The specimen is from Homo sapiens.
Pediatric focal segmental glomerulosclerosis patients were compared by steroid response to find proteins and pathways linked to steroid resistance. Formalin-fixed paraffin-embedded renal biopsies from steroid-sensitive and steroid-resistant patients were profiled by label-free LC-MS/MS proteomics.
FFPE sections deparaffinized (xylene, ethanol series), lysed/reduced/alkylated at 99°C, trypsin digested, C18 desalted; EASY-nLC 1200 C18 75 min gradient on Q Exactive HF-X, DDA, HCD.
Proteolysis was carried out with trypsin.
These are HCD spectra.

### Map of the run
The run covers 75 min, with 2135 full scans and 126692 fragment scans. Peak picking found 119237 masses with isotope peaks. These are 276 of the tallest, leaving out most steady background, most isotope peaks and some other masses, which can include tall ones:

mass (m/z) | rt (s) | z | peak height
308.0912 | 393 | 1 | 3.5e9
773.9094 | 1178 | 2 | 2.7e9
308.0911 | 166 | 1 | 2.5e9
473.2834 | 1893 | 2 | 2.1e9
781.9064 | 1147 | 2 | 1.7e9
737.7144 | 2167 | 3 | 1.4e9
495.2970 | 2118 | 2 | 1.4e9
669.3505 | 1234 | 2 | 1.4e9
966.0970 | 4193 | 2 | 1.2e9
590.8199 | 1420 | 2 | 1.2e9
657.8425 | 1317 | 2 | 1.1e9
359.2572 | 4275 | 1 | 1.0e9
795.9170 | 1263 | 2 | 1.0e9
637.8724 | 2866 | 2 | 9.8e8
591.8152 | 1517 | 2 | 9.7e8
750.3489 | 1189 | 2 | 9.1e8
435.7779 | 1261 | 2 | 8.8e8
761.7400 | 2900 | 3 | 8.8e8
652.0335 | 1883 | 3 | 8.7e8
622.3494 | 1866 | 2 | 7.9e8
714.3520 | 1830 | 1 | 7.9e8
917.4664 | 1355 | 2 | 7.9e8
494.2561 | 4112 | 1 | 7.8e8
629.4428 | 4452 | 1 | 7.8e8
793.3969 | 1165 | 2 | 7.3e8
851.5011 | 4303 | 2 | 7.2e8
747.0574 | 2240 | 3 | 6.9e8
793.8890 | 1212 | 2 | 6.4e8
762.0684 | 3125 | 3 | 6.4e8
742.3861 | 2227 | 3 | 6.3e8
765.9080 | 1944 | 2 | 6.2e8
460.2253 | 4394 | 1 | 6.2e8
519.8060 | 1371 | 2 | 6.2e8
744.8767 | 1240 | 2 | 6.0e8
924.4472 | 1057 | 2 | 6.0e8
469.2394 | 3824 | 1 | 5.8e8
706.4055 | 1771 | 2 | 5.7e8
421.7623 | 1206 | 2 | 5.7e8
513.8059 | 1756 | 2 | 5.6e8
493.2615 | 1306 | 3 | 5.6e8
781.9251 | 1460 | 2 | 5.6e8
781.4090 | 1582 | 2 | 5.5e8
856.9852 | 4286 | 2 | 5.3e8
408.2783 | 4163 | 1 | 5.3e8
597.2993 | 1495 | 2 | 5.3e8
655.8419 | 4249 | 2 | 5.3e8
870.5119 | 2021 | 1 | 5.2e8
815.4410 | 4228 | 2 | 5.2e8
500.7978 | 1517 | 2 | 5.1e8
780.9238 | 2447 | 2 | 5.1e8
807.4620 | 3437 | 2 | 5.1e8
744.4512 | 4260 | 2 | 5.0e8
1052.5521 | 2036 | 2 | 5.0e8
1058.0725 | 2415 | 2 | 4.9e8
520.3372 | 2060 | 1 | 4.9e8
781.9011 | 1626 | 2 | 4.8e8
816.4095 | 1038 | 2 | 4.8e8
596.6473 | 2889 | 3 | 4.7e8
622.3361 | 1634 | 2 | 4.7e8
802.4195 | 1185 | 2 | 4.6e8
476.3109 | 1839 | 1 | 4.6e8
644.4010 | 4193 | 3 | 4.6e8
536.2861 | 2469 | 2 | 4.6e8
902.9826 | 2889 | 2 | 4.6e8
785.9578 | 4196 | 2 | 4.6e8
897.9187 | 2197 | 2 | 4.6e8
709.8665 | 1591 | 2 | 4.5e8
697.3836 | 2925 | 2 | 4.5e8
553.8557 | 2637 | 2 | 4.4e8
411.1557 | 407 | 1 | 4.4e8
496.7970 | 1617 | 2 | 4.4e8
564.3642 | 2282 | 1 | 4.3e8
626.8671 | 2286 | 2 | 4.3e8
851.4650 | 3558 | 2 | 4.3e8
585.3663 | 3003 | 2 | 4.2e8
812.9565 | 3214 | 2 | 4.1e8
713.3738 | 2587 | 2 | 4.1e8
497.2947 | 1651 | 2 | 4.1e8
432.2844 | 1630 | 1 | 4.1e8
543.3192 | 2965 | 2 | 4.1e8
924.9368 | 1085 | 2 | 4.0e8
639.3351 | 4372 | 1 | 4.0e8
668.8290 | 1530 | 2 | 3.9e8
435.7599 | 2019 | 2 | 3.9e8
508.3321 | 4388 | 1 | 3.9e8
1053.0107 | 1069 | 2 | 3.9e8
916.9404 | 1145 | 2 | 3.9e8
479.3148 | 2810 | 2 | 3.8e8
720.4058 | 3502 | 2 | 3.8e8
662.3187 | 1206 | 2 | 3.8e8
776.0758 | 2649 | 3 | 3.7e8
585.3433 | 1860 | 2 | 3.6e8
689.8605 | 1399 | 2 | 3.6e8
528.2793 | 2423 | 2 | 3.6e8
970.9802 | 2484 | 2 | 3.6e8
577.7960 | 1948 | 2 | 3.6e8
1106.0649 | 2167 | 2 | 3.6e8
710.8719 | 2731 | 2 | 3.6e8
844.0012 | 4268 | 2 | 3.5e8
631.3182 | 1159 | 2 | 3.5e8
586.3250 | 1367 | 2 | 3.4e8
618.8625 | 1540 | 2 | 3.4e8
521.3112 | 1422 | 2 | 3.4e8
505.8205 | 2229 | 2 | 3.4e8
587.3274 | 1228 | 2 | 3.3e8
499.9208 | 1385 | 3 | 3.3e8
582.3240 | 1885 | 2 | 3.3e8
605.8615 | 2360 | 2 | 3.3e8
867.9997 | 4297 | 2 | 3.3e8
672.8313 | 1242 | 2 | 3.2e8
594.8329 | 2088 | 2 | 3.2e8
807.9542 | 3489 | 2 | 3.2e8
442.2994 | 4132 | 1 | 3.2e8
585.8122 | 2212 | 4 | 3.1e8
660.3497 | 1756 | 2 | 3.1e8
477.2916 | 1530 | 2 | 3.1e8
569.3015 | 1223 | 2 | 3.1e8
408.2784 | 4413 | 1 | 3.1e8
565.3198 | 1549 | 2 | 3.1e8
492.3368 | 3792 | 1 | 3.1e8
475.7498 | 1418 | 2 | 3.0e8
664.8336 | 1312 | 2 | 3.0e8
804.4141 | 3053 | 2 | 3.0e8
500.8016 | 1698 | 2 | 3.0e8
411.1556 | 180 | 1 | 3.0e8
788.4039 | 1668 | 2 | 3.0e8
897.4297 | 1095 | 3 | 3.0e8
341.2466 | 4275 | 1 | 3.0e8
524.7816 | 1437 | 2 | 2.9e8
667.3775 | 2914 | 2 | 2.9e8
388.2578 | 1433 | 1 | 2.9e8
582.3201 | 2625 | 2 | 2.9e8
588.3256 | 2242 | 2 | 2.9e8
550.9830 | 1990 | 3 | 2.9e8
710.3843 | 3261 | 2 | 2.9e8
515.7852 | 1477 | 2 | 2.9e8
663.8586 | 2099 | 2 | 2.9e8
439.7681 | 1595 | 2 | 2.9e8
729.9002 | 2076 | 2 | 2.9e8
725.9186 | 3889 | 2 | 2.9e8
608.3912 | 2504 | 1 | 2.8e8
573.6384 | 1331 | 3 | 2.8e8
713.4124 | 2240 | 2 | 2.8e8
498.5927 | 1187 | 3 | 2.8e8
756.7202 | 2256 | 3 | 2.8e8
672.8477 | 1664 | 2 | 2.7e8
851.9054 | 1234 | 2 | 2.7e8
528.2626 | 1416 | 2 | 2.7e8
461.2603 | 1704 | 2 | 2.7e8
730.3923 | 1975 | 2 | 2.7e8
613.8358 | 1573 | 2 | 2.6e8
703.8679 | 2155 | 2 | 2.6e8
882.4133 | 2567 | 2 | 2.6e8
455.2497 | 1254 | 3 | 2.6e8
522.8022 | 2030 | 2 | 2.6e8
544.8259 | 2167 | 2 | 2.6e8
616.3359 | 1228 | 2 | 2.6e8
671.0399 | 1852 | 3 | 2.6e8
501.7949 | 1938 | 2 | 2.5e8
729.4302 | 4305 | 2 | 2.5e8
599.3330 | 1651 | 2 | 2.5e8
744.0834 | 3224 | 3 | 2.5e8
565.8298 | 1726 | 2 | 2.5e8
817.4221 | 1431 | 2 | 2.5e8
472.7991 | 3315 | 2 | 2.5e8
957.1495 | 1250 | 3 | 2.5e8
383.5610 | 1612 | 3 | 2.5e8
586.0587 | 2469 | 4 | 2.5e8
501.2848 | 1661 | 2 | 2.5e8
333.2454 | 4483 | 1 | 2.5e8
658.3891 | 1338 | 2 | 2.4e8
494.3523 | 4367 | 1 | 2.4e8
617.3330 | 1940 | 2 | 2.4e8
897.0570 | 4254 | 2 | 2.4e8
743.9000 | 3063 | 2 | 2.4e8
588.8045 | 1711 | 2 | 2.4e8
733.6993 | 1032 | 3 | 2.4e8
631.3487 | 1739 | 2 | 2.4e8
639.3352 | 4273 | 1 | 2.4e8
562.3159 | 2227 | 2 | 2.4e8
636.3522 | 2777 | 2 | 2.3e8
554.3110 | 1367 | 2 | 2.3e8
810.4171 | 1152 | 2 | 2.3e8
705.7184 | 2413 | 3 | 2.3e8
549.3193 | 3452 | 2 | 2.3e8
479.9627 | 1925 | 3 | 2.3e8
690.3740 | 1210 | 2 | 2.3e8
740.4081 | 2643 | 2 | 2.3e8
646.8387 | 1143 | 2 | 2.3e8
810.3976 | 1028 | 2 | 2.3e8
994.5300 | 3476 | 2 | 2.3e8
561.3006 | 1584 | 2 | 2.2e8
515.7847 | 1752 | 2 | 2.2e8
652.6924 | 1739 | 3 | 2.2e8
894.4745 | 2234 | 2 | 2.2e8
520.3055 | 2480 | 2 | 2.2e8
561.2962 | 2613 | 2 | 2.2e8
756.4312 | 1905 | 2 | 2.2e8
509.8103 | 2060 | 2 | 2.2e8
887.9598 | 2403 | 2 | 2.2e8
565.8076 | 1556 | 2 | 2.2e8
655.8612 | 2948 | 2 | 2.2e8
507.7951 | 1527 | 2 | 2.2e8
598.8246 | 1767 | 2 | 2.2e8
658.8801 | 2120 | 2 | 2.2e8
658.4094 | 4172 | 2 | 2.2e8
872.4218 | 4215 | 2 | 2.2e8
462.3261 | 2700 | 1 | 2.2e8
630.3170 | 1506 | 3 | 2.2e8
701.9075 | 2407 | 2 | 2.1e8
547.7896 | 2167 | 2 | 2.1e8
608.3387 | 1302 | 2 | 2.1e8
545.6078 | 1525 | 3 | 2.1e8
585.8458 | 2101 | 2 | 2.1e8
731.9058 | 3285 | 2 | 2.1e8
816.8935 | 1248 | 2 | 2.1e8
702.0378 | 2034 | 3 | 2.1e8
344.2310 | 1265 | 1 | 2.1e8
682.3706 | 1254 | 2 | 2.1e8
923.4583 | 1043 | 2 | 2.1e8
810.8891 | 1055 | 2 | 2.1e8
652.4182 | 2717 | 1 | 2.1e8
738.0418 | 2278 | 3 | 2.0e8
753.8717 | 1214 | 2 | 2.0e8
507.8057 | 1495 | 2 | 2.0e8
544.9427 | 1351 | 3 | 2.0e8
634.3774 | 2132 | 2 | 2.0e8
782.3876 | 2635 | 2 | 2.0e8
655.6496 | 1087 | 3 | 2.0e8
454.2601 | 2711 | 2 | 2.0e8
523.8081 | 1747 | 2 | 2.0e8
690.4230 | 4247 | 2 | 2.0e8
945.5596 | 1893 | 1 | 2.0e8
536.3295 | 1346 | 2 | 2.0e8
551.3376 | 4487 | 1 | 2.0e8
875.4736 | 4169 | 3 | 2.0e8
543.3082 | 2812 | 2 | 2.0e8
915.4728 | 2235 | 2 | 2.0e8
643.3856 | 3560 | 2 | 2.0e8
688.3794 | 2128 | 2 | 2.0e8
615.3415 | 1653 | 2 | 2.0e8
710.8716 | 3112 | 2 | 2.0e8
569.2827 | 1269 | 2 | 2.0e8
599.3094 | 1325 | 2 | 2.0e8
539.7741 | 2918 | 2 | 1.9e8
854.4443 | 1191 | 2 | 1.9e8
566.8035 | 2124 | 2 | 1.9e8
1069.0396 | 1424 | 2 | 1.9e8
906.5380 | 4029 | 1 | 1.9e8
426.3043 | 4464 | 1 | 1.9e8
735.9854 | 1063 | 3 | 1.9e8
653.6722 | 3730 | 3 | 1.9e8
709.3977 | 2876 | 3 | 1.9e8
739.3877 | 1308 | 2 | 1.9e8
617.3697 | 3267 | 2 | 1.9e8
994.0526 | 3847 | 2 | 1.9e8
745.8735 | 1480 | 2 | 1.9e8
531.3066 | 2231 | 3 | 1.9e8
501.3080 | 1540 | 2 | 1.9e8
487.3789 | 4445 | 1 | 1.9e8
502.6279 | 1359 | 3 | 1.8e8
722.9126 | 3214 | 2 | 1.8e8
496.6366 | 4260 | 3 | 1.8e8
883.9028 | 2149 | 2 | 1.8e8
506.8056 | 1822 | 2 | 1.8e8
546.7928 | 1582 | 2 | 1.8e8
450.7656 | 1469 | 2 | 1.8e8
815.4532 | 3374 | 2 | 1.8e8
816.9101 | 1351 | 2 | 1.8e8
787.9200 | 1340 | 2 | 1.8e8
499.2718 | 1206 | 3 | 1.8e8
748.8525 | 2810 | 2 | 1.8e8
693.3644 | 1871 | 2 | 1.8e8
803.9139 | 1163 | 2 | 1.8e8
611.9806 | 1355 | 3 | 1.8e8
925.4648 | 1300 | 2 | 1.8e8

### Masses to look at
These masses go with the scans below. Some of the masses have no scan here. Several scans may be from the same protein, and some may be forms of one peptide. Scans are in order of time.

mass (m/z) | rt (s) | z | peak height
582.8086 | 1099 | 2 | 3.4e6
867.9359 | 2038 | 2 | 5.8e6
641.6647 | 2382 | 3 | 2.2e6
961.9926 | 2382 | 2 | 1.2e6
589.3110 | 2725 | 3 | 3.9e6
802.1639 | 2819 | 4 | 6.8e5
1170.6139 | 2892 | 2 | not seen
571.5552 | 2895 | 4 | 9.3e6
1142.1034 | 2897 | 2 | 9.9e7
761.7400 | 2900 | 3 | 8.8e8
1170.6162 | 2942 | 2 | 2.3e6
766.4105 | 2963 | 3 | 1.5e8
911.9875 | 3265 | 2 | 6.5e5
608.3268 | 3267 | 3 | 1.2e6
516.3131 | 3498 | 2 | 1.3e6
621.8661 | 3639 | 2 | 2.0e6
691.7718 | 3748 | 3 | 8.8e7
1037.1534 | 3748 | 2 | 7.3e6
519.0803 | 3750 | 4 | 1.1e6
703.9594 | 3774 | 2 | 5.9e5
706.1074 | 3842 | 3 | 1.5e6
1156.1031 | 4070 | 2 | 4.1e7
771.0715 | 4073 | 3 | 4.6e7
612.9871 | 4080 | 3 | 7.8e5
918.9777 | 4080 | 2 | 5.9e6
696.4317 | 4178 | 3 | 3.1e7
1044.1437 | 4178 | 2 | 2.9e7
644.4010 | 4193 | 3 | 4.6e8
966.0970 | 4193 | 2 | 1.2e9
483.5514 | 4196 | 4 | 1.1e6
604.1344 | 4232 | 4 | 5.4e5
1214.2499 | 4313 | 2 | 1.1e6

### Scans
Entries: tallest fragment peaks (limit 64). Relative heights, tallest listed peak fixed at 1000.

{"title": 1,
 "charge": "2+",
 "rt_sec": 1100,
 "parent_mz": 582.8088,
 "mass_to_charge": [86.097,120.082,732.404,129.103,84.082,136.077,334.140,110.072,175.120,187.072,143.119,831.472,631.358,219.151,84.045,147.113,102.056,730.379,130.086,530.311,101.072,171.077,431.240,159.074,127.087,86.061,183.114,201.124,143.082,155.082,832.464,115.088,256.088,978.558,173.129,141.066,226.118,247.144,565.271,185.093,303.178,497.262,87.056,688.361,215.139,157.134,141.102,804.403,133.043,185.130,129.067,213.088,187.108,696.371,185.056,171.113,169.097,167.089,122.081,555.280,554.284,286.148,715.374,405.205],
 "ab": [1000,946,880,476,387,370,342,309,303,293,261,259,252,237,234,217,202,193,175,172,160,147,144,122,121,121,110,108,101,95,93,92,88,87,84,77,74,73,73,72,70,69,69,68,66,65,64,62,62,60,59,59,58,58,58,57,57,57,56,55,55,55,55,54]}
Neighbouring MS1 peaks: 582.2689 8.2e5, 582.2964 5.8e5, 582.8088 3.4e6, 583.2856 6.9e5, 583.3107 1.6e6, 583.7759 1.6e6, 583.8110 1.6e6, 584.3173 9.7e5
Possible sequences:
1) GEFVTTVQQR: 0.99
What each peak is: imm(E-18) 84.045; imm(Q) 101.072; imm(E) 102.056; imm(F) 120.082; a(2) 159.074; y(1) 175.120; b(2) 187.072; y(2)-17 286.148; y(2) 303.178; b(3) 334.140; y(3) 431.240; y(4) 530.311; y(5) 631.358; y(6)-17 715.374; y(6) 732.404; y(7) 831.472

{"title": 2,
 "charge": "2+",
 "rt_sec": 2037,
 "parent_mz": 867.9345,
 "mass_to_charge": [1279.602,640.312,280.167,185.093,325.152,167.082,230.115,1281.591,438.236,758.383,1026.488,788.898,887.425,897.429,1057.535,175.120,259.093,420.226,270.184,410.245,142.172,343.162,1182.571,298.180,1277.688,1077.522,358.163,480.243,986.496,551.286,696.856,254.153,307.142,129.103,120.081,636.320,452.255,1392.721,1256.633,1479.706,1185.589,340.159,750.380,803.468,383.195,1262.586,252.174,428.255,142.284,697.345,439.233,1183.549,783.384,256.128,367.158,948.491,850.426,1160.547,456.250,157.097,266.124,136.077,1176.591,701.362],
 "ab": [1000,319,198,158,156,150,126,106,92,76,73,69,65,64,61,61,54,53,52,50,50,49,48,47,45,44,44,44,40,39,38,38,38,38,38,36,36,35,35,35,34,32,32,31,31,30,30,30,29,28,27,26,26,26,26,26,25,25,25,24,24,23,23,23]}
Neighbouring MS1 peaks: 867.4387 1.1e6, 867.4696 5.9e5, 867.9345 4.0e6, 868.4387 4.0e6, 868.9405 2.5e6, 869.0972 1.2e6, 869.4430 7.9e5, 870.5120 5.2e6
Possible sequences:
1) SAPSIPK(fo)ENFSC(cam)LTR: 0.90
What each peak is: imm(F) 120.081; PS-28 internal 157.097; PS-18 internal 167.082; y(1) 175.120; PS internal 185.093; PK(fo) internal 254.153; b(3) 256.128; PSI-18 internal 280.167; PSI internal 298.180; b(4)-18 325.152; b(4) 343.162; PK(fo)E internal 383.195; a(5) 428.255; b(5)-18 438.236; b(5) 456.250; y(5) 636.320; y(10)^2+ 640.312; y(11)^2+ 696.856; y(6) 783.384; y(13)^2+ 788.898; y(7) 897.429; y(8) 1026.488; y(9) 1182.571; y(10)-17 1262.586; y(10) 1279.602; y(11) 1392.721; y(12) 1479.706

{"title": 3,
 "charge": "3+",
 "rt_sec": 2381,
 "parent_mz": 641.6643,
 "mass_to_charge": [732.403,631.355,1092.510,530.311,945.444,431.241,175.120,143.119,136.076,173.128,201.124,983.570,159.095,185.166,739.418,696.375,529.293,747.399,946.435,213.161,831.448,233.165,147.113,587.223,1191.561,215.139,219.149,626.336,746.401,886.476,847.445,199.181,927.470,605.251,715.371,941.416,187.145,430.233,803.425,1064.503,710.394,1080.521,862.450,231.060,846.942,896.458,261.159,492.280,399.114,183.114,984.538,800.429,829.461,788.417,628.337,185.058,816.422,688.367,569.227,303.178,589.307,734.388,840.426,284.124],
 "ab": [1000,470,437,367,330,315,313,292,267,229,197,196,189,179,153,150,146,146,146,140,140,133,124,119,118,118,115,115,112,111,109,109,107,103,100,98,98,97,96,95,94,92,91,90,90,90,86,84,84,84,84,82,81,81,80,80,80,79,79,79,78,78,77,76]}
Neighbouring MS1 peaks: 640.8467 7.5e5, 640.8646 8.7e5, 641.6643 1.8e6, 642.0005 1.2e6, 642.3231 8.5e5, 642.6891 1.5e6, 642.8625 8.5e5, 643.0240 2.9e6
Relative to scan 1, this peptide measures about 758.37 Da heavier. The peaks in common include that scan's y(1), y(2), y(3), y(4), y(5) and y(6). Shifted by that mass: that scan's b(2) to 945.444 (b(8) here), b(3) to 1092.510 (b(9) here).
Possible sequences:
1) DDSWLK(me)GEFVTTVQQR: 0.60
2) DDSWLKGE(me)FVTTVQQR: 0.25
The peaks do not settle the modification site.
What each peak is (top candidate): y(1) 175.120; b(2) 231.060; y(2) 303.178; TTVQ internal 430.233; y(3) 431.241; y(4) 530.311; y(5) 631.355; y(12)^2+ 710.394; y(6)-17 715.371; y(6) 732.403; y(14)^2+ 846.942; y(14)^2+ isotope 847.445; b(8) 945.444; a(9) 1064.503; b(9) 1092.510; b(10) 1191.561

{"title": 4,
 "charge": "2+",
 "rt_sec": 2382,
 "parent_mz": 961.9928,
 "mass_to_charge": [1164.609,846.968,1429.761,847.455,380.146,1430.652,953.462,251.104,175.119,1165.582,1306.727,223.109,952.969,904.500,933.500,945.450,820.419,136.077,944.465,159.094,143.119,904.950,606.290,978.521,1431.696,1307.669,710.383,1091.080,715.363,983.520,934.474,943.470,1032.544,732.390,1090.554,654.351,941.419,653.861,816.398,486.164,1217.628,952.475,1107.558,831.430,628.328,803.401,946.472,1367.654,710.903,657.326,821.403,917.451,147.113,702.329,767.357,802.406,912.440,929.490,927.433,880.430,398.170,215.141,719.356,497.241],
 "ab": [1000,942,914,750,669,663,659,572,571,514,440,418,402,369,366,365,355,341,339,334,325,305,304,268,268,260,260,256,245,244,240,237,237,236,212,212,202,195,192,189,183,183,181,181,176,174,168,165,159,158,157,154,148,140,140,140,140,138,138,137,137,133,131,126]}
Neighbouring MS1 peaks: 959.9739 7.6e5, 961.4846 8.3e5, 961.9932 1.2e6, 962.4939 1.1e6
Possible sequences:
1) DDSWLK(me)GEFVTTVQQR: 0.40
What each peak is: imm(W) 159.094; y(1) 175.119; b(4)-18 486.164; y(11)^2+ 653.861; y(6)-17 715.363; y(6) 732.390; b(7) 816.398; y(14)^2+ 846.968; b(8)-18 927.433; precursor-18^2+ 952.969; precursor-17^2+ 953.462; y(8) 978.521; y(9)-17 1090.554; y(9) 1107.558; y(10) 1164.609; y(11) 1306.727

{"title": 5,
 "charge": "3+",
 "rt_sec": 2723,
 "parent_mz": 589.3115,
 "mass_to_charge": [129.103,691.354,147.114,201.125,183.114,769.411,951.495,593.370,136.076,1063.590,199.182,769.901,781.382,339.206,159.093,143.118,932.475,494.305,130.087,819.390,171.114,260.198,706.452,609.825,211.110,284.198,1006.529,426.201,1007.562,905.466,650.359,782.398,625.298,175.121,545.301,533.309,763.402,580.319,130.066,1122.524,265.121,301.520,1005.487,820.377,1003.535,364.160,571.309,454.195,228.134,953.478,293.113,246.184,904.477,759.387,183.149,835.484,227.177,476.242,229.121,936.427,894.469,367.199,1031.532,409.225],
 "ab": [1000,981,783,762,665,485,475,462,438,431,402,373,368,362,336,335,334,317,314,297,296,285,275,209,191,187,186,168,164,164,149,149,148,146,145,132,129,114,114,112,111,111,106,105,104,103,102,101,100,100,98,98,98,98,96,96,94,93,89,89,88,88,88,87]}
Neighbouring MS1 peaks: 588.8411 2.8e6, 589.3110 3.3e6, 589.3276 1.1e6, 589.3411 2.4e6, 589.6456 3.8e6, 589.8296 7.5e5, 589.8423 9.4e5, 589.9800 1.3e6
Possible sequences:
1) EVGVYEALK(me)DDSWLK: 0.55
2) EVGVYEALKD(me)DSWLK: 0.15
3) EVGVYEALKDD(me)SWLK: 0.15
The peaks do not settle the modification site.
What each peak is (top candidate): y(1)-18 129.103; y(1)-17 130.087; imm(Y) 136.076; y(1) 147.114; imm(W) 159.093; a(2) 201.125; b(2)-18 211.110; b(2) 229.121; y(2) 260.198; b(4)-18 367.199; y(4) 533.309; y(9)^2+ 545.301; y(10)^2+ 609.825; y(11)^2+ 691.354; y(13)^2+ 769.411; y(7) 905.466; b(9) 1003.535

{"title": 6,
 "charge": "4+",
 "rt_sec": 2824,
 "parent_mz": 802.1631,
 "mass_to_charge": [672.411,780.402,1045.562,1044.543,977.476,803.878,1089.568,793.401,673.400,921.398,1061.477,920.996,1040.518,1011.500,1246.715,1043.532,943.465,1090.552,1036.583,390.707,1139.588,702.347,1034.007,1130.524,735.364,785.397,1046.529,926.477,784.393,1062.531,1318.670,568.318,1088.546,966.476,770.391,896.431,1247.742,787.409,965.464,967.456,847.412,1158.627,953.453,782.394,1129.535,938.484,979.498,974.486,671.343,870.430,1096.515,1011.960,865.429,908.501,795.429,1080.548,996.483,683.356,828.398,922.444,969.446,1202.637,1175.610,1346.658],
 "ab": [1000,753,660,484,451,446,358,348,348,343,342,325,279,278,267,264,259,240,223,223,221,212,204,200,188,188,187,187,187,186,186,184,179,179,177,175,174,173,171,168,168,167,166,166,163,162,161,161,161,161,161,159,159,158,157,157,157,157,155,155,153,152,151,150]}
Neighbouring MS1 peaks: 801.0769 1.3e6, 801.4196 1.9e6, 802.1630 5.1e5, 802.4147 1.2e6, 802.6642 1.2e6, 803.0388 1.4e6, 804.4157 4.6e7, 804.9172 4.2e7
Possible sequences:
1) LGVTANDVK(fo)NVIIWGNHSSTQYPDVNHAK: 0.35
What each peak is: y(7)^2+ 390.707; y(5) 568.318; b(7) 671.343; y(6) 683.356; b(8) 770.391; y(7) 780.402; b(9)-18 908.501; b(9) 926.477; y(8) 943.465; y(17)^2+ 977.476; y(26)^3+ 979.498; y(18)^2+ 1034.007; b(10) 1040.518; b(11) 1139.588; y(12) 1346.658

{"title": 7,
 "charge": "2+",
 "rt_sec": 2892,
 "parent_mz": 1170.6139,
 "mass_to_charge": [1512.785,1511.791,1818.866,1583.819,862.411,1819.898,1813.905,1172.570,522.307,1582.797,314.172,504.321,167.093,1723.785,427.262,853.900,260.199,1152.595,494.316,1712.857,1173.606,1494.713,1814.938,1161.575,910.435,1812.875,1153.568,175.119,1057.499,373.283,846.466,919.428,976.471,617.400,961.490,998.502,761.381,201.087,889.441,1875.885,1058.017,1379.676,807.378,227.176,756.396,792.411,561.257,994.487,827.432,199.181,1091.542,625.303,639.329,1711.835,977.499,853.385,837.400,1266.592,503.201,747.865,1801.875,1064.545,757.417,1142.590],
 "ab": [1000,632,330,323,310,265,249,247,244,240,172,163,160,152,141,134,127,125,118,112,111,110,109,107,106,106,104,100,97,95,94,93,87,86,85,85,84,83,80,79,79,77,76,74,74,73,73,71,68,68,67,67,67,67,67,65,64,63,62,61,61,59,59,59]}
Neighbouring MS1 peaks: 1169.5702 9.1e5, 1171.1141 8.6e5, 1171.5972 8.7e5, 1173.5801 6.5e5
Possible sequences:
1) IITH(cam)PNFNGNTLDNDIMLIK: 0.40
What each peak is: a(2) 199.181; b(2) 227.176; y(2) 260.199; y(3) 373.283; y(4) 504.321; b(4) 522.307; y(5) 617.400; b(11)-17^2+ 625.303; b(13)^2+ 747.865; y(7) 846.466; b(15)-18^2+ 853.385; b(15)-17^2+ 853.900; b(15)^2+ 862.411; b(16)-17^2+ 910.435; y(8) 961.490; b(8)-17 977.499; y(17)-17^2+ 998.502; b(13) 1494.713; b(15) 1723.785; y(16)-17 1801.875; b(16)-18 1818.866

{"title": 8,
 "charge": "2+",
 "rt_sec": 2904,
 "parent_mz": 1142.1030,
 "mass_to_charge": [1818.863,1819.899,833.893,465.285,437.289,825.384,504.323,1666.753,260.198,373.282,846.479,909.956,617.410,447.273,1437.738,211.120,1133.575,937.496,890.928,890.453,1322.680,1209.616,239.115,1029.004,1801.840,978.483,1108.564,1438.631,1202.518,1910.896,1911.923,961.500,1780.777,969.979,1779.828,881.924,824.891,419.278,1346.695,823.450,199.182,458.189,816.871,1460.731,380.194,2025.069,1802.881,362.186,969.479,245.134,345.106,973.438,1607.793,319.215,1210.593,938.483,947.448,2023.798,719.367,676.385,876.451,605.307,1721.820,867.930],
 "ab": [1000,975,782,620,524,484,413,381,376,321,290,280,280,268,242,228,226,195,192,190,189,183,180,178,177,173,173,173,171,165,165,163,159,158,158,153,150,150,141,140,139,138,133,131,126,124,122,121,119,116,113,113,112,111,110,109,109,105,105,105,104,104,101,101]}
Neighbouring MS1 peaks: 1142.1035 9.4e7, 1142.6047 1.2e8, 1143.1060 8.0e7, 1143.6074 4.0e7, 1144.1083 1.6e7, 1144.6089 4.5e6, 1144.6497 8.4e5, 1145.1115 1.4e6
Possible sequences:
1) IITHPNFNGNTLDNDIMLIK: 0.99
What each peak is: a(2) 199.182; TH-28 internal 211.120; TH internal 239.115; IM internal 245.134; y(2) 260.198; DND internal 345.106; y(3) 373.282; a(4) 437.289; b(4)-18 447.273; LDND internal 458.189; b(4) 465.285; y(4) 504.323; b(11)^2+ 605.307; y(5) 617.410; b(6) 676.385; b(13)^2+ 719.367; b(7) 823.450; b(15)-18^2+ 824.891; b(15)-17^2+ 825.384; b(15)^2+ 833.893; y(7) 846.479; b(16)-17^2+ 881.924; b(16)^2+ 890.453; y(16)^2+ 909.956; b(8) 937.496; b(17)-17^2+ 947.448; y(8) 961.500; y(17)-18^2+ 969.479; y(17)-17^2+ 969.979; y(17)^2+ 978.483; y(18)^2+ 1029.004; b(10) 1108.564; precursor-17^2+ 1133.575; b(11) 1209.616; b(12) 1322.680; y(12) 1346.695; b(13) 1437.738; y(13) 1460.731; y(14) 1607.793; b(15) 1666.753; y(15) 1721.820; b(17) 1910.896

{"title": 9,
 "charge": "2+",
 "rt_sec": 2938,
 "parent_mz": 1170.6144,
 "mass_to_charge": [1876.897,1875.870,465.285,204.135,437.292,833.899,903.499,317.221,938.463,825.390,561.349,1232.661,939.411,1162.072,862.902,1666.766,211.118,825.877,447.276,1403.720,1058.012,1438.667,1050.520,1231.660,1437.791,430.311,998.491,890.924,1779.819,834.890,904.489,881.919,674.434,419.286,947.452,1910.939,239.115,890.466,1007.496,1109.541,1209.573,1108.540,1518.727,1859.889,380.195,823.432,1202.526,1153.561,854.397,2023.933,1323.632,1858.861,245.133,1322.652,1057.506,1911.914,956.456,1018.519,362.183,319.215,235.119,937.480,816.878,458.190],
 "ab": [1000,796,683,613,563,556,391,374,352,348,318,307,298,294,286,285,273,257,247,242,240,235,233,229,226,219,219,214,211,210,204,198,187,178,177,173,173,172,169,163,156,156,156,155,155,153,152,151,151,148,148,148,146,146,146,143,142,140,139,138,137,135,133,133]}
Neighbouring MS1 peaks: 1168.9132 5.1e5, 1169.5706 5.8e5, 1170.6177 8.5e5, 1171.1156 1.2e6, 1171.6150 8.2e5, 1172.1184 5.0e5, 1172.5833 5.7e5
Possible sequences: unassigned

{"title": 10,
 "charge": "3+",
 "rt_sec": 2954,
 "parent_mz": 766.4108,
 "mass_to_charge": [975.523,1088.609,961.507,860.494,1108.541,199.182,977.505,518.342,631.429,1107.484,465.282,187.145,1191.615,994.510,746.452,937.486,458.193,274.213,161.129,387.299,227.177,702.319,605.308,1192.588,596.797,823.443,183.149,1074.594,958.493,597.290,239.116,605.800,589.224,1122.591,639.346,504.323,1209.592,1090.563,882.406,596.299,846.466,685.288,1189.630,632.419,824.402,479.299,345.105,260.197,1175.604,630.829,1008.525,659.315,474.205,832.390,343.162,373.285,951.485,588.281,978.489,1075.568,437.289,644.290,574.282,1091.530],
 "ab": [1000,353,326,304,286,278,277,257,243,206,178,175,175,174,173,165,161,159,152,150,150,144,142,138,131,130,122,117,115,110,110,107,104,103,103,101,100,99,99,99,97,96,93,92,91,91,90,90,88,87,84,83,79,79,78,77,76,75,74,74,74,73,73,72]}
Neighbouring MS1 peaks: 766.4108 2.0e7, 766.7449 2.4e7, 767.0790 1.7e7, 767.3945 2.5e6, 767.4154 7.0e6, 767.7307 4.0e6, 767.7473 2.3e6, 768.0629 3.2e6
Possible sequences: no peptide assigned

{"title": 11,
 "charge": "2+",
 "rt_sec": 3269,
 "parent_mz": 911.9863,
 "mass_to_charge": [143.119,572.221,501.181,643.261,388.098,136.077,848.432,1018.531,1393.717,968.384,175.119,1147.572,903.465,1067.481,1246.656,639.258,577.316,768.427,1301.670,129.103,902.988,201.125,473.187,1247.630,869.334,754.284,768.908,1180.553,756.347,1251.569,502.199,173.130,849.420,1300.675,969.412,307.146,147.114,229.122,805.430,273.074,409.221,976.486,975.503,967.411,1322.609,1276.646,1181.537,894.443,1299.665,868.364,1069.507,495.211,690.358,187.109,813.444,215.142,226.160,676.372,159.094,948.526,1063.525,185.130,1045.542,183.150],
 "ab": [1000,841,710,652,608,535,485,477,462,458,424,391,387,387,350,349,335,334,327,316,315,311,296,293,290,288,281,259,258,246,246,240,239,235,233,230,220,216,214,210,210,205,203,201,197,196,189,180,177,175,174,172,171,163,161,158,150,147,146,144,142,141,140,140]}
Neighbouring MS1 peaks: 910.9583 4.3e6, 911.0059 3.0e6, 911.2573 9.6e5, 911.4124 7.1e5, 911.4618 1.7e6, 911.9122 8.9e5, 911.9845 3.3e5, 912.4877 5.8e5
Possible sequences:
1) TWK(me)FVEGLPINDFSR: 0.90
What each peak is: imm(W) 159.094; y(1) 175.119; y(3) 409.221; b(4) 577.316; y(13)^2+ 768.427; b(6) 805.430; y(7) 848.432; precursor-18^2+ 902.988; precursor-17^2+ 903.465; y(9) 1018.531; y(10) 1147.572; y(11) 1246.656; y(12) 1393.717

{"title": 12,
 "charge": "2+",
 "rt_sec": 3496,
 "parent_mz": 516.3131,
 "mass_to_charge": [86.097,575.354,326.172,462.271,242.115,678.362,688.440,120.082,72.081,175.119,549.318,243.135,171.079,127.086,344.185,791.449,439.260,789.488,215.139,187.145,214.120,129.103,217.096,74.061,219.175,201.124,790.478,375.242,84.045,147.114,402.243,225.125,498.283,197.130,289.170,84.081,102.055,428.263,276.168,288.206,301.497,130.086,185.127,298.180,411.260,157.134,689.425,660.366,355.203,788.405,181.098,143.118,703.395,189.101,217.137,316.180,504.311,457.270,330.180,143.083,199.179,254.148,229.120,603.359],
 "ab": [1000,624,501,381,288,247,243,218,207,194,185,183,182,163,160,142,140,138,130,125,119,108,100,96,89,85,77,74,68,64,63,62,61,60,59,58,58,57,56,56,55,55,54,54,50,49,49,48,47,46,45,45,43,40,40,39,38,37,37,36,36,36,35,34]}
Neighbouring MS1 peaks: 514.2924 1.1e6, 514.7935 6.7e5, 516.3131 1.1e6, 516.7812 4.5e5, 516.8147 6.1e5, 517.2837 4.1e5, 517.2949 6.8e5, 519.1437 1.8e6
Possible sequences:
1) (fo)-TLTLLSVTR: 0.85
What each peak is: imm(V) 72.081; imm(T) 74.061; imm(L/I) 86.097; a(1) 102.055; y(1) 175.119; LS internal 201.124; a(2) 215.139; b(2)-18 225.125; b(2) 243.135; y(2) 276.168; b(3)-18 326.172; b(3) 344.185; y(3) 375.242; b(4)-18 439.260; b(4) 457.270; y(4) 462.271; y(5) 575.354; y(6) 688.440; y(7) 789.488

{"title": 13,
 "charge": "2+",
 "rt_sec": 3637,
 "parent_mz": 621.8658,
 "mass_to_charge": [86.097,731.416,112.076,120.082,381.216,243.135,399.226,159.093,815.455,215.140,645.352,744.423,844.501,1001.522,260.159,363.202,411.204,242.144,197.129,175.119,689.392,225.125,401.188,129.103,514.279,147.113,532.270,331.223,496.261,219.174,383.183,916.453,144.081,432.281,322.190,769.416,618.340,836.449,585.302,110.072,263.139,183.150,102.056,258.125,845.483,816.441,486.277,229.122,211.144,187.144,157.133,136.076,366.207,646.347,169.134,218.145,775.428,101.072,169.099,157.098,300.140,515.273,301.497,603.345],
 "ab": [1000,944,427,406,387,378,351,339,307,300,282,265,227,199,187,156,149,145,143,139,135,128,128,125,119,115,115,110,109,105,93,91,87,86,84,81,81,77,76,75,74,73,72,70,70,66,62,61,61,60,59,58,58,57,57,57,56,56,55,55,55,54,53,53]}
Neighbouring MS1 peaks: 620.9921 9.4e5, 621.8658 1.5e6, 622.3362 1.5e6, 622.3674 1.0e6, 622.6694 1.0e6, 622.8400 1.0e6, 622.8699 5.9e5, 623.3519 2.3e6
Possible sequences: unknown

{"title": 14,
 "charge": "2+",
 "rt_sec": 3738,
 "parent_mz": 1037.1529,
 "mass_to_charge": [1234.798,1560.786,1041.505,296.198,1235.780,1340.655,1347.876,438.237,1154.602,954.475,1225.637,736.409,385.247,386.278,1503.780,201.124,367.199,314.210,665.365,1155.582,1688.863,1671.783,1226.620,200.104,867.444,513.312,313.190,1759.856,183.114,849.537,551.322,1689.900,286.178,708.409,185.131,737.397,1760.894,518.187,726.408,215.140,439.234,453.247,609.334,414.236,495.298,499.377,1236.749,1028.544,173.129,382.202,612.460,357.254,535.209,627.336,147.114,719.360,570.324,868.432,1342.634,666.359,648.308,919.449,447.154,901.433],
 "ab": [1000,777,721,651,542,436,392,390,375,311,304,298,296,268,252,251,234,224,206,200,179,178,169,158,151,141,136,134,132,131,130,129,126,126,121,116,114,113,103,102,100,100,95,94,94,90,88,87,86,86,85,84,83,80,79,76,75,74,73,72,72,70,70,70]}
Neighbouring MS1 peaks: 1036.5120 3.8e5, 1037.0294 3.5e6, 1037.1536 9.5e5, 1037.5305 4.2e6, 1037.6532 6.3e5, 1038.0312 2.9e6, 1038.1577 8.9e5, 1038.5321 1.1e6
Possible sequences:
1) VTIAQGGVLPNIQAVLLPK(me)K: 0.85
What each peak is: y(1) 147.114; a(2) 173.129; b(2)-18 183.114; b(2) 201.124; TIA internal 286.178; b(3)-18 296.198; IAQ internal 313.190; b(3) 314.210; a(4) 357.254; b(4) 385.247; y(3) 386.278; TIAQ internal 414.236; PNIQ internal 453.247; b(5)-18 495.298; b(5) 513.312; b(6) 570.324; b(7)-18 609.334; b(7) 627.336; b(8)-18 708.409; b(8) 726.408; y(11) 1234.798; y(12) 1347.876

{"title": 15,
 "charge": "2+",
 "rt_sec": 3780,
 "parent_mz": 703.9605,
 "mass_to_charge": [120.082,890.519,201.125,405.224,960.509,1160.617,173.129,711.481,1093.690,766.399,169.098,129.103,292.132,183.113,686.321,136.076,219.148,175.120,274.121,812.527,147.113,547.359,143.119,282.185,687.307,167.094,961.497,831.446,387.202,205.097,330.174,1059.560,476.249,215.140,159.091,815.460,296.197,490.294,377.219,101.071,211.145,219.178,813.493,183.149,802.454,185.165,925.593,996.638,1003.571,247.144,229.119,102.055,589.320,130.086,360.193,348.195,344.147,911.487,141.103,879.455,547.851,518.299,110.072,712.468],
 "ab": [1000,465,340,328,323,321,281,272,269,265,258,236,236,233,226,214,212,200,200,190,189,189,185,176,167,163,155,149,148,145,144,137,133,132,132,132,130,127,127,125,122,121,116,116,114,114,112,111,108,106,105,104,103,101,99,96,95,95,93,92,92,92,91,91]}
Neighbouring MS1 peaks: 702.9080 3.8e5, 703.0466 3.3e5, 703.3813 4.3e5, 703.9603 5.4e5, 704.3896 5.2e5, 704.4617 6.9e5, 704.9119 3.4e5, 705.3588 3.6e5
Possible sequences:
1) VTLPAITPIILQK: 0.99
What each peak is: imm(Q) 101.071; y(1)-18 129.103; y(1)-17 130.086; y(1) 147.113; a(2) 173.129; b(2)-18 183.113; b(2) 201.125; LPA internal 282.185; b(3)-18 296.197; y(10)^2+ 547.359; y(6) 711.481; y(7) 812.527; y(8) 925.593; y(9) 996.638; y(10) 1093.690
Apparently also in the isolation window: FVTVEELLETAR (2+, m/z 703.89): y(1) 175.120; b(2) 247.144; b(3) 348.195; y(4) 476.249; y(8) 960.509; y(10) 1160.617

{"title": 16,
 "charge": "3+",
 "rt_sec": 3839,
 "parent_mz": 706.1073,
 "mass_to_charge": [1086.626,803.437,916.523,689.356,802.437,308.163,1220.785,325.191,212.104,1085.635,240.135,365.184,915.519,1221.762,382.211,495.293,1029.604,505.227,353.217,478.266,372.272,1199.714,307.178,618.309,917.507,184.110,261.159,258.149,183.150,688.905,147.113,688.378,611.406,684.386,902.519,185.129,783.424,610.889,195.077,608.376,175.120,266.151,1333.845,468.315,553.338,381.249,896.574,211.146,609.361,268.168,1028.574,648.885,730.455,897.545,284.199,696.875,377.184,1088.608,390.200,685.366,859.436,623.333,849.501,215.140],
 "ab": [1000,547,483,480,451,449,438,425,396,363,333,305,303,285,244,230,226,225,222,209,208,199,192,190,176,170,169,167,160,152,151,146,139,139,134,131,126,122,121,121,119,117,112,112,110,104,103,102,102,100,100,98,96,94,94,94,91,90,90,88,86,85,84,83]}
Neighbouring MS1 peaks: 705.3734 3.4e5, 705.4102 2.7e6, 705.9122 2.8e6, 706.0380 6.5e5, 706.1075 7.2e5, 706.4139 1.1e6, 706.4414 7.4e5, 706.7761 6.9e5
Possible sequences:
1) (cam)-VTIAQGGVLPNIQAVLLPKK: 0.35
What each peak is: y(1) 147.113; b(2)-18 240.135; b(2) 258.149; b(3)-18 353.217; y(4)-17 468.315; y(11)^2+ 610.889; b(8) 783.424; y(11) 1220.785; y(12) 1333.845

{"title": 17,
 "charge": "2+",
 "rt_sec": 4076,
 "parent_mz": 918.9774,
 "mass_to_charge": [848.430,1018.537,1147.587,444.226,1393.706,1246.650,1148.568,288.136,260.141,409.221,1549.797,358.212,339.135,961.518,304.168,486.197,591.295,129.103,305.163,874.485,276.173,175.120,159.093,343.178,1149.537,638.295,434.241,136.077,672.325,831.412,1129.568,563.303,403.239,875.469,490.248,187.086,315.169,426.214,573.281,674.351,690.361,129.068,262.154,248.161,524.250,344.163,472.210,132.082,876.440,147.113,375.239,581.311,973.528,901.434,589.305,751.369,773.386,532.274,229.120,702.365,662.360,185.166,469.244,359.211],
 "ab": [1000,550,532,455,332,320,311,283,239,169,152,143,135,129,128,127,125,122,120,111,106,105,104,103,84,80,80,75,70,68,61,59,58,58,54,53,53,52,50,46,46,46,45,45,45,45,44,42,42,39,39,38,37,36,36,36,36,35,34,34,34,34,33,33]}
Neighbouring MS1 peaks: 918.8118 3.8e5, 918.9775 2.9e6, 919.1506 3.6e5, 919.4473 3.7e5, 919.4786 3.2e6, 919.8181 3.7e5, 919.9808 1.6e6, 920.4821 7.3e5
Compared with scan 11, this peptide measures about 13.98 Da heavier. The peaks in common include that scan's y(1), y(3), y(7), y(9), y(10), y(11) and y(12). Moved by the same mass: that scan's b(4) to 591.295.
Possible sequences:
1) TWK(fo)FVEGLPINDFSR: 0.90
What each peak is: imm(W) 159.093; y(1) 175.120; VE internal 229.120; a(2) 260.141; y(2) 262.154; K(fo)F-28 internal 276.173; b(2) 288.136; K(fo)F internal 304.168; WK(fo) internal 343.178; K(fo)FV internal 403.239; y(3) 409.221; b(3)-18 426.214; b(3) 444.226; WK(fo)F internal 490.248; y(4) 524.250; a(4) 563.303; b(4)-18 573.281; b(4) 591.295; y(5) 638.295; b(5) 690.361; y(6) 751.369; y(7)-17 831.412; y(7) 848.430; b(7) 876.440; y(8) 961.518; y(9) 1018.537; y(10)-18 1129.568; y(10) 1147.587; y(11) 1246.650; y(12) 1393.706; y(13) 1549.797

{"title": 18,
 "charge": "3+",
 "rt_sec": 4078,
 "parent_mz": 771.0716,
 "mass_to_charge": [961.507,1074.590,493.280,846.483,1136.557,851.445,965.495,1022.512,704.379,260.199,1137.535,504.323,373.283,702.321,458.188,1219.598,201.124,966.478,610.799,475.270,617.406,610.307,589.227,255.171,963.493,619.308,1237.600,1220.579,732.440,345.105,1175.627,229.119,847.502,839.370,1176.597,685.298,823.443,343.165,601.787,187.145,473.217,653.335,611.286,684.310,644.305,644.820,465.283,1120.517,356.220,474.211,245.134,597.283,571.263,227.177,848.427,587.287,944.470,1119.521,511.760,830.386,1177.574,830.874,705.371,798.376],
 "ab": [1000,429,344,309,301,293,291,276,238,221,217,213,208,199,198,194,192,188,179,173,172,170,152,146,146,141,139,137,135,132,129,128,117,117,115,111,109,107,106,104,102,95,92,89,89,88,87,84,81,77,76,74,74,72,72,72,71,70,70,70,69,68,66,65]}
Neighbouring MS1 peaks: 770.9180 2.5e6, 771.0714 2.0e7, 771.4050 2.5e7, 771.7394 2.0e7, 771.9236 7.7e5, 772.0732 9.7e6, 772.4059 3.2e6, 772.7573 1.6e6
Relative to scan 8, the neutral mass is about 28.00 Da heavier. The peaks in common include scan 8's y(2), y(3), y(4), y(5), y(7) and y(8). Moved by the same mass: scan 8's b(4) to 493.280, b(6) to 704.379, b(7) to 851.445, b(8) to 965.495, b(10) to 1136.557.
Possible sequences:
1) (fo)-IITHPNFNGNTLDNDIMLIK: 0.85
What each peak is: y(3)^2+ 187.145; LD-28 internal 201.124; a(2) 227.177; LD internal 229.119; IM internal 245.134; b(2) 255.171; y(2) 260.199; LDN internal 343.165; DND internal 345.105; b(3) 356.220; y(3) 373.283; LDND internal 458.188; a(4) 465.283; PNFN internal 473.217; b(4)-18 475.270; b(4) 493.280; y(4) 504.323; b(9)^2+ 511.760; b(11)-18^2+ 610.307; b(11)-17^2+ 610.799; y(5) 617.406; b(11)^2+ 619.308; b(6) 704.379; y(6) 732.440; y(7) 846.483; b(7) 851.445; y(8)-17 944.470; y(8) 961.507; b(8) 965.495; b(9) 1022.512; y(9) 1074.590; b(10)-17 1119.521; b(10)-17 isotope 1120.517; b(10) 1136.557; y(10) 1175.627; b(11)-18 1219.598; b(11)-17 1220.579; b(11) 1237.600

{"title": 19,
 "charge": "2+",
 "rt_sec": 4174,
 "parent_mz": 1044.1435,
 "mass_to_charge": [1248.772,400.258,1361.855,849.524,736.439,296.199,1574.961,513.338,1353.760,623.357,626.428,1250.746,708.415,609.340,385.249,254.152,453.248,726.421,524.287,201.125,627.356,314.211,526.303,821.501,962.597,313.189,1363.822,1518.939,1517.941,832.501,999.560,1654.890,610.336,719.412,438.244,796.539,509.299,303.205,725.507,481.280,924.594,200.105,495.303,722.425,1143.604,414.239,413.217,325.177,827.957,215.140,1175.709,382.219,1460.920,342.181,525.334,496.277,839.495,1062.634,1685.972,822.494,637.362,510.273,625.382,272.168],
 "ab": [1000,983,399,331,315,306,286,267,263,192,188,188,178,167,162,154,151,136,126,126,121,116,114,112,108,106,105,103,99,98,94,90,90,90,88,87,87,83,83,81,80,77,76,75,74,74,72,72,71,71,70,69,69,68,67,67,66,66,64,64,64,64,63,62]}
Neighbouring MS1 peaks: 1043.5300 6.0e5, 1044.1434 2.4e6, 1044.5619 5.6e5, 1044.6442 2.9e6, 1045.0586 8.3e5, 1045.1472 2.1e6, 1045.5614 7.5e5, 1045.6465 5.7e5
Compared with scan 14, this peptide measures about 13.98 Da heavier. The peaks in common include scan 14's b(2), b(3), b(4) and b(8). Shifted by that mass: scan 14's y(3) to 400.258, y(11) to 1248.772, y(12) to 1361.855.
Possible sequences:
1) VTIAQGGVLPNIQAVLLPK(fo)K: 0.90
What each peak is: AQ internal 200.105; b(2) 201.125; TI internal 215.140; PK(fo) internal 254.152; b(3)-18 296.199; y(2) 303.205; IAQ internal 313.189; b(3) 314.211; QGGV internal 342.181; b(4) 385.249; y(3) 400.258; TIAQ internal 414.239; PNIQ internal 453.248; b(5)-18 495.303; b(5)-17 496.277; y(4) 513.338; PNIQA internal 524.287; b(7)-18 609.340; b(7)-17 610.336; PNIQAV internal 623.357; y(5) 626.428; b(7) 627.356; b(8)-18 708.415; y(6) 725.507; b(8) 726.421; y(7) 796.539; b(9)-18 821.501; b(9) 839.495; y(8) 924.594; y(11) 1248.772; y(12) 1361.855; y(13) 1460.920; y(14) 1517.941; y(14) isotope 1518.939; y(15) 1574.961; y(16)-17 1685.972

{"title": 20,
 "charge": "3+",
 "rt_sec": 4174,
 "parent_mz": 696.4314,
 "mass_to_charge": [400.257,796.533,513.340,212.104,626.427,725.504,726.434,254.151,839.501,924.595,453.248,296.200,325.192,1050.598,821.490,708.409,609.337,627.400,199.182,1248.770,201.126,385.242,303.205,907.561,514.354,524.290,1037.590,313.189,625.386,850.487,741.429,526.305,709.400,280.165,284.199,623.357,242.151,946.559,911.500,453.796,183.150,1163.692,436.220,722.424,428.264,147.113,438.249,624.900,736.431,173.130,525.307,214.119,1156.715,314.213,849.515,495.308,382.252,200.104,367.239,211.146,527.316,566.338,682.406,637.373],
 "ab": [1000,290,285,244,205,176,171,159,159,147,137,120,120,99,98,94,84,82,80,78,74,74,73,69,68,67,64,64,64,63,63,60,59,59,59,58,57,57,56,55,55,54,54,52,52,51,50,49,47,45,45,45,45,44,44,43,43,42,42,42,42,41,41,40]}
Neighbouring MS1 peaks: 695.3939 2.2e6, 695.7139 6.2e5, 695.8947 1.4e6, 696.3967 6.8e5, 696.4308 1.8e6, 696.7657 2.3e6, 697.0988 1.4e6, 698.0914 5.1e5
Same neutral mass as scan 19, at another charge and at about the same time. Recurring here: that scan's y(2), y(3), y(4), y(5), y(6), y(7), y(8) and y(11).
Possible sequences:
1) VTIAQGGVLPNIQAVLLPK(fo)K: 0.90
What each peak is: y(1) 147.113; a(2) 173.130; LP-28 internal 183.150; AQ internal 200.104; b(2) 201.126; LP internal 211.146; PN internal 212.104; GGV internal 214.119; IQ internal 242.151; PK(fo) internal 254.151; AVL internal 284.199; b(3)-18 296.200; y(2) 303.205; IAQ internal 313.189; b(3) 314.213; b(4)-18 367.239; b(4) 385.242; y(3) 400.257; PNIQ internal 453.248; y(4) 513.340; b(7)-18 609.337; PNIQAV internal 623.357; y(5) 626.427; b(8)-18 708.409; b(8)-17 709.400; y(6) 725.504; y(7) 796.533; b(9)-18 821.490; b(9) 839.501; y(8)-17 907.561; y(8) 924.595; b(11) 1050.598; b(12) 1163.692; y(11) 1248.770

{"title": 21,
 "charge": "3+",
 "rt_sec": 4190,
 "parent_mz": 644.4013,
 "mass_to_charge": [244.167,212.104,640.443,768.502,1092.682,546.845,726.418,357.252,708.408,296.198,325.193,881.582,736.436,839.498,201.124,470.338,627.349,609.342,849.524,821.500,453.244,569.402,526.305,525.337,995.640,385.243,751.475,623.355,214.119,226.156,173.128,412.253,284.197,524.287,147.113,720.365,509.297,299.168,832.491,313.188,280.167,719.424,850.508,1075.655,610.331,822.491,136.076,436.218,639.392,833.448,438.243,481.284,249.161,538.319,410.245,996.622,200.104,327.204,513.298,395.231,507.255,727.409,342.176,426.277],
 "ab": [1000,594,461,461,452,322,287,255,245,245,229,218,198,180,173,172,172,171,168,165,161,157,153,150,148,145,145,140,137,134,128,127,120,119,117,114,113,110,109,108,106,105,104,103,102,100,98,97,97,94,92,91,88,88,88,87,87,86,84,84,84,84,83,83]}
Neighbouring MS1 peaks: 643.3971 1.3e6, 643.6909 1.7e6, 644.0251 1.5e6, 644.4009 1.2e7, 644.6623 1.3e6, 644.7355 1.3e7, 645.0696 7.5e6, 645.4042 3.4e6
Relative to scan 14, the neutral mass is about 142.11 Da lighter. The peaks in common include that scan's b(2), b(4), b(7), b(8) and y(1). Shifted by that mass: that scan's y(3) to 244.167 (y(2) here), y(11) to 1092.682 (y(10) here).
Possible sequences:
1) VTIAQGGVLPNIQAVLLPK: 0.99
What each peak is: y(1) 147.113; a(2) 173.128; AQ internal 200.104; b(2) 201.124; PN internal 212.104; GGV internal 214.119; y(2)-18 226.156; y(2) 244.167; AVL internal 284.197; b(3)-18 296.198; IAQ internal 313.188; GGVL internal 327.204; QGGV internal 342.176; y(3) 357.252; b(4) 385.243; PNIQ internal 453.244; y(4) 470.338; b(5) 513.298; PNIQA internal 524.287; y(10)^2+ 546.845; y(5) 569.402; b(7)-18 609.342; b(7)-17 610.331; PNIQAV internal 623.355; b(7) 627.349; y(6) 640.443; b(8)-18 708.408; b(8) 726.418; y(7)-17 751.475; y(7) 768.502; b(9)-18 821.500; b(9) 839.498; y(8) 881.582; y(9) 995.640; y(10)-17 1075.655; y(10) 1092.682

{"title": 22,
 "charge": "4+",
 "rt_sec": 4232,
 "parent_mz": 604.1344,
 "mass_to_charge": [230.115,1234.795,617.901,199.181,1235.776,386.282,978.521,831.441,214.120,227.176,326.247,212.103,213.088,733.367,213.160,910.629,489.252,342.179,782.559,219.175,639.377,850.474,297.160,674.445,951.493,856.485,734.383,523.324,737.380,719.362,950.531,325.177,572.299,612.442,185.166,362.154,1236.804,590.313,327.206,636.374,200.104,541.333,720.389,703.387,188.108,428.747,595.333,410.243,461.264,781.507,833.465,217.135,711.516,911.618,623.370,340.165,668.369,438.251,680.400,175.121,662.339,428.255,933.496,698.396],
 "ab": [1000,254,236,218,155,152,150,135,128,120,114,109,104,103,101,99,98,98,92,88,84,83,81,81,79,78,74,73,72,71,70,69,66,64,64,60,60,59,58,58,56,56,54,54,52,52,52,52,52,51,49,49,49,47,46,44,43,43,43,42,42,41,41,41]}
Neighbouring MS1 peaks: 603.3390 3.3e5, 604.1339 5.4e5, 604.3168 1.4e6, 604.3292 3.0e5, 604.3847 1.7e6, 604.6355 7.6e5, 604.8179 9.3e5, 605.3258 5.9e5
Possible sequences:
1) LLGGVTIAQGGVLPNIQAVLLPK(me)K: 0.35
What each peak is: a(2) 199.181; GGV internal 214.120; b(2) 227.176; VLL internal 326.247; LGGV internal 327.206; QGGV internal 342.179; y(3) 386.282; b(6)-18 523.324; b(6) 541.333; y(5) 612.442; y(11)^2+ 617.901; y(12)^2+ 674.445; y(6) 711.516; y(7) 782.559; b(11)-17 950.531; y(11) 1234.795

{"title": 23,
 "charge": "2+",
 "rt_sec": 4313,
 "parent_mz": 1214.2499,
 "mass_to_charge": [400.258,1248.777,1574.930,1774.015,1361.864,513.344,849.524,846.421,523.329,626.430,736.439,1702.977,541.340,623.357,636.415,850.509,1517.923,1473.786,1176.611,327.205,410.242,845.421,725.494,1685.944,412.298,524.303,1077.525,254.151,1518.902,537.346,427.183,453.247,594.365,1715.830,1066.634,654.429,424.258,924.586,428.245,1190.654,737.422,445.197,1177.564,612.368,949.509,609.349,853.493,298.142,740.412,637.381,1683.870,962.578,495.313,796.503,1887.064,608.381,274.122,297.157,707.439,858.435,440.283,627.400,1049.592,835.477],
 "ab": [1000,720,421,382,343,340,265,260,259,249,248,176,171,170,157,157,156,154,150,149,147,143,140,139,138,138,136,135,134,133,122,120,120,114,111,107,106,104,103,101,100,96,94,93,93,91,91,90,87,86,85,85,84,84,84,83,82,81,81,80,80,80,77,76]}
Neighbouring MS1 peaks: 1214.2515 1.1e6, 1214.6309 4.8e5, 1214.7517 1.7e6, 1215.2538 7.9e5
Possible sequences:
1) LLGGVTIAQGGVLPNIQAVLLPKK(fo): 0.20
2) LLGGVTIAQGGVLPNIQAVLLPK(fo)K: 0.20
The peaks do not settle the modification site.
What each peak is (top candidate): LGGV internal 327.205; y(3) 400.258; a(5) 412.298; VLPN internal 424.258; b(5) 440.283; PNIQ internal 453.247; y(4) 513.344; b(6)-18 523.329; b(6) 541.340; PNIQAV internal 623.357; y(5) 626.430; b(7)-18 636.415; b(7) 654.429; b(8)-18 707.439; y(6) 725.494; y(8) 924.586; b(12)-17 1049.592; b(12) 1066.634; y(11) 1248.777; y(12) 1361.864; b(18)-17 1685.944; b(18) 1702.977

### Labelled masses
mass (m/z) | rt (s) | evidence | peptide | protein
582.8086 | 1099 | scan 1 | GEFVTTVQQR | MDH1
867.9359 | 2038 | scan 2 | SAPSIPK(fo)ENFSC(cam)LTR | MDH1
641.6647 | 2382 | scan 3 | DDSWLK(me)GEFVTTVQQR (site uncertain) | MDH1
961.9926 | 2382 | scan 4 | DDSWLK(me)GEFVTTVQQR (only a guess) | MDH1, if the peptide is right
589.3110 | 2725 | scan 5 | EVGVYEALK(me)DDSWLK (site uncertain) | MDH1
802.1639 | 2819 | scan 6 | LGVTANDVK(fo)NVIIWGNHSSTQYPDVNHAK (only a guess) | MDH1, if the peptide is right
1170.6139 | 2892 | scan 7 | IITH(cam)PNFNGNTLDNDIMLIK (only a guess) | Trypsin (P00761) of Sus scrofa, a contaminant, if the peptide is right
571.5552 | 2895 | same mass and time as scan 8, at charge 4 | IITHPNFNGNTLDNDIMLIK | Trypsin (P00761) of Sus scrofa, a contaminant
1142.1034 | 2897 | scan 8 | IITHPNFNGNTLDNDIMLIK | Trypsin (P00761) of Sus scrofa, a contaminant
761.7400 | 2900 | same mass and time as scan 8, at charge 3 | IITHPNFNGNTLDNDIMLIK | Trypsin (P00761) of Sus scrofa, a contaminant
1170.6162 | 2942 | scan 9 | not assigned | -
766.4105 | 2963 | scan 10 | not assigned | -
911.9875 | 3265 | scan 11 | TWK(me)FVEGLPINDFSR | MDH1
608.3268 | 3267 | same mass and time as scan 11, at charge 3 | TWK(me)FVEGLPINDFSR | MDH1
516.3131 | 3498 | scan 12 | (fo)-TLTLLSVTR | CEACAM1 (or a close relative)
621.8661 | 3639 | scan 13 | not assigned | -
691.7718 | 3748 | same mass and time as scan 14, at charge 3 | VTIAQGGVLPNIQAVLLPK(me)K | H2AC1 (or a close relative)
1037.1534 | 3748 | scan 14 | VTIAQGGVLPNIQAVLLPK(me)K | H2AC1 (or a close relative)
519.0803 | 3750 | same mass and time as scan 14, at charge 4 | VTIAQGGVLPNIQAVLLPK(me)K | H2AC1 (or a close relative)
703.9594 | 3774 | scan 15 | VTLPAITPIILQK | GRB14
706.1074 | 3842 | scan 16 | (cam)-VTIAQGGVLPNIQAVLLPKK (only a guess) | H2AC1 (or a close relative), if the peptide is right
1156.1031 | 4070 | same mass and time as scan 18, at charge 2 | (fo)-IITHPNFNGNTLDNDIMLIK | Trypsin (P00761) of Sus scrofa, a contaminant
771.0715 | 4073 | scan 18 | (fo)-IITHPNFNGNTLDNDIMLIK | Trypsin (P00761) of Sus scrofa, a contaminant
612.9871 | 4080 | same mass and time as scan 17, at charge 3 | TWK(fo)FVEGLPINDFSR | MDH1
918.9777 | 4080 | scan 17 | TWK(fo)FVEGLPINDFSR | MDH1
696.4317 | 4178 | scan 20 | VTIAQGGVLPNIQAVLLPK(fo)K | H2AC1 (or a close relative)
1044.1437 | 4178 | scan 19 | VTIAQGGVLPNIQAVLLPK(fo)K | H2AC1 (or a close relative)
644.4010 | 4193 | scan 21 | VTIAQGGVLPNIQAVLLPK | H2AC1 (or a close relative)
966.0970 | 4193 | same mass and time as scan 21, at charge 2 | VTIAQGGVLPNIQAVLLPK | H2AC1 (or a close relative)
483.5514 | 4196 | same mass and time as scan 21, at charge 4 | VTIAQGGVLPNIQAVLLPK | H2AC1 (or a close relative)
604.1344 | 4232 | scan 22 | LLGGVTIAQGGVLPNIQAVLLPK(me)K (only a guess) | H2AC1 (or a close relative), if the peptide is right
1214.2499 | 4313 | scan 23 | LLGGVTIAQGGVLPNIQAVLLPKK(fo) (only a guess) | H2AC1 (or a close relative), if the peptide is right

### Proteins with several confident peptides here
- Scans 1, 2, 3, 5, 11 and 17: 5 peptides of Malate dehydrogenase, cytoplasmic (MDH1, P40925). These scans cover residues 143-157, 206-230 and 296-310 of its 334 residues. Scans 4 and 6 may belong here too.
- Scans 14, 19, 20 and 21: 2 peptides of Histone H2A type 1-A (H2AC1, Q96QV6). These scans cover residues 101-120 of its 131 residues. Each could also come from a close relative. Scans 16, 22 and 23 may belong here too.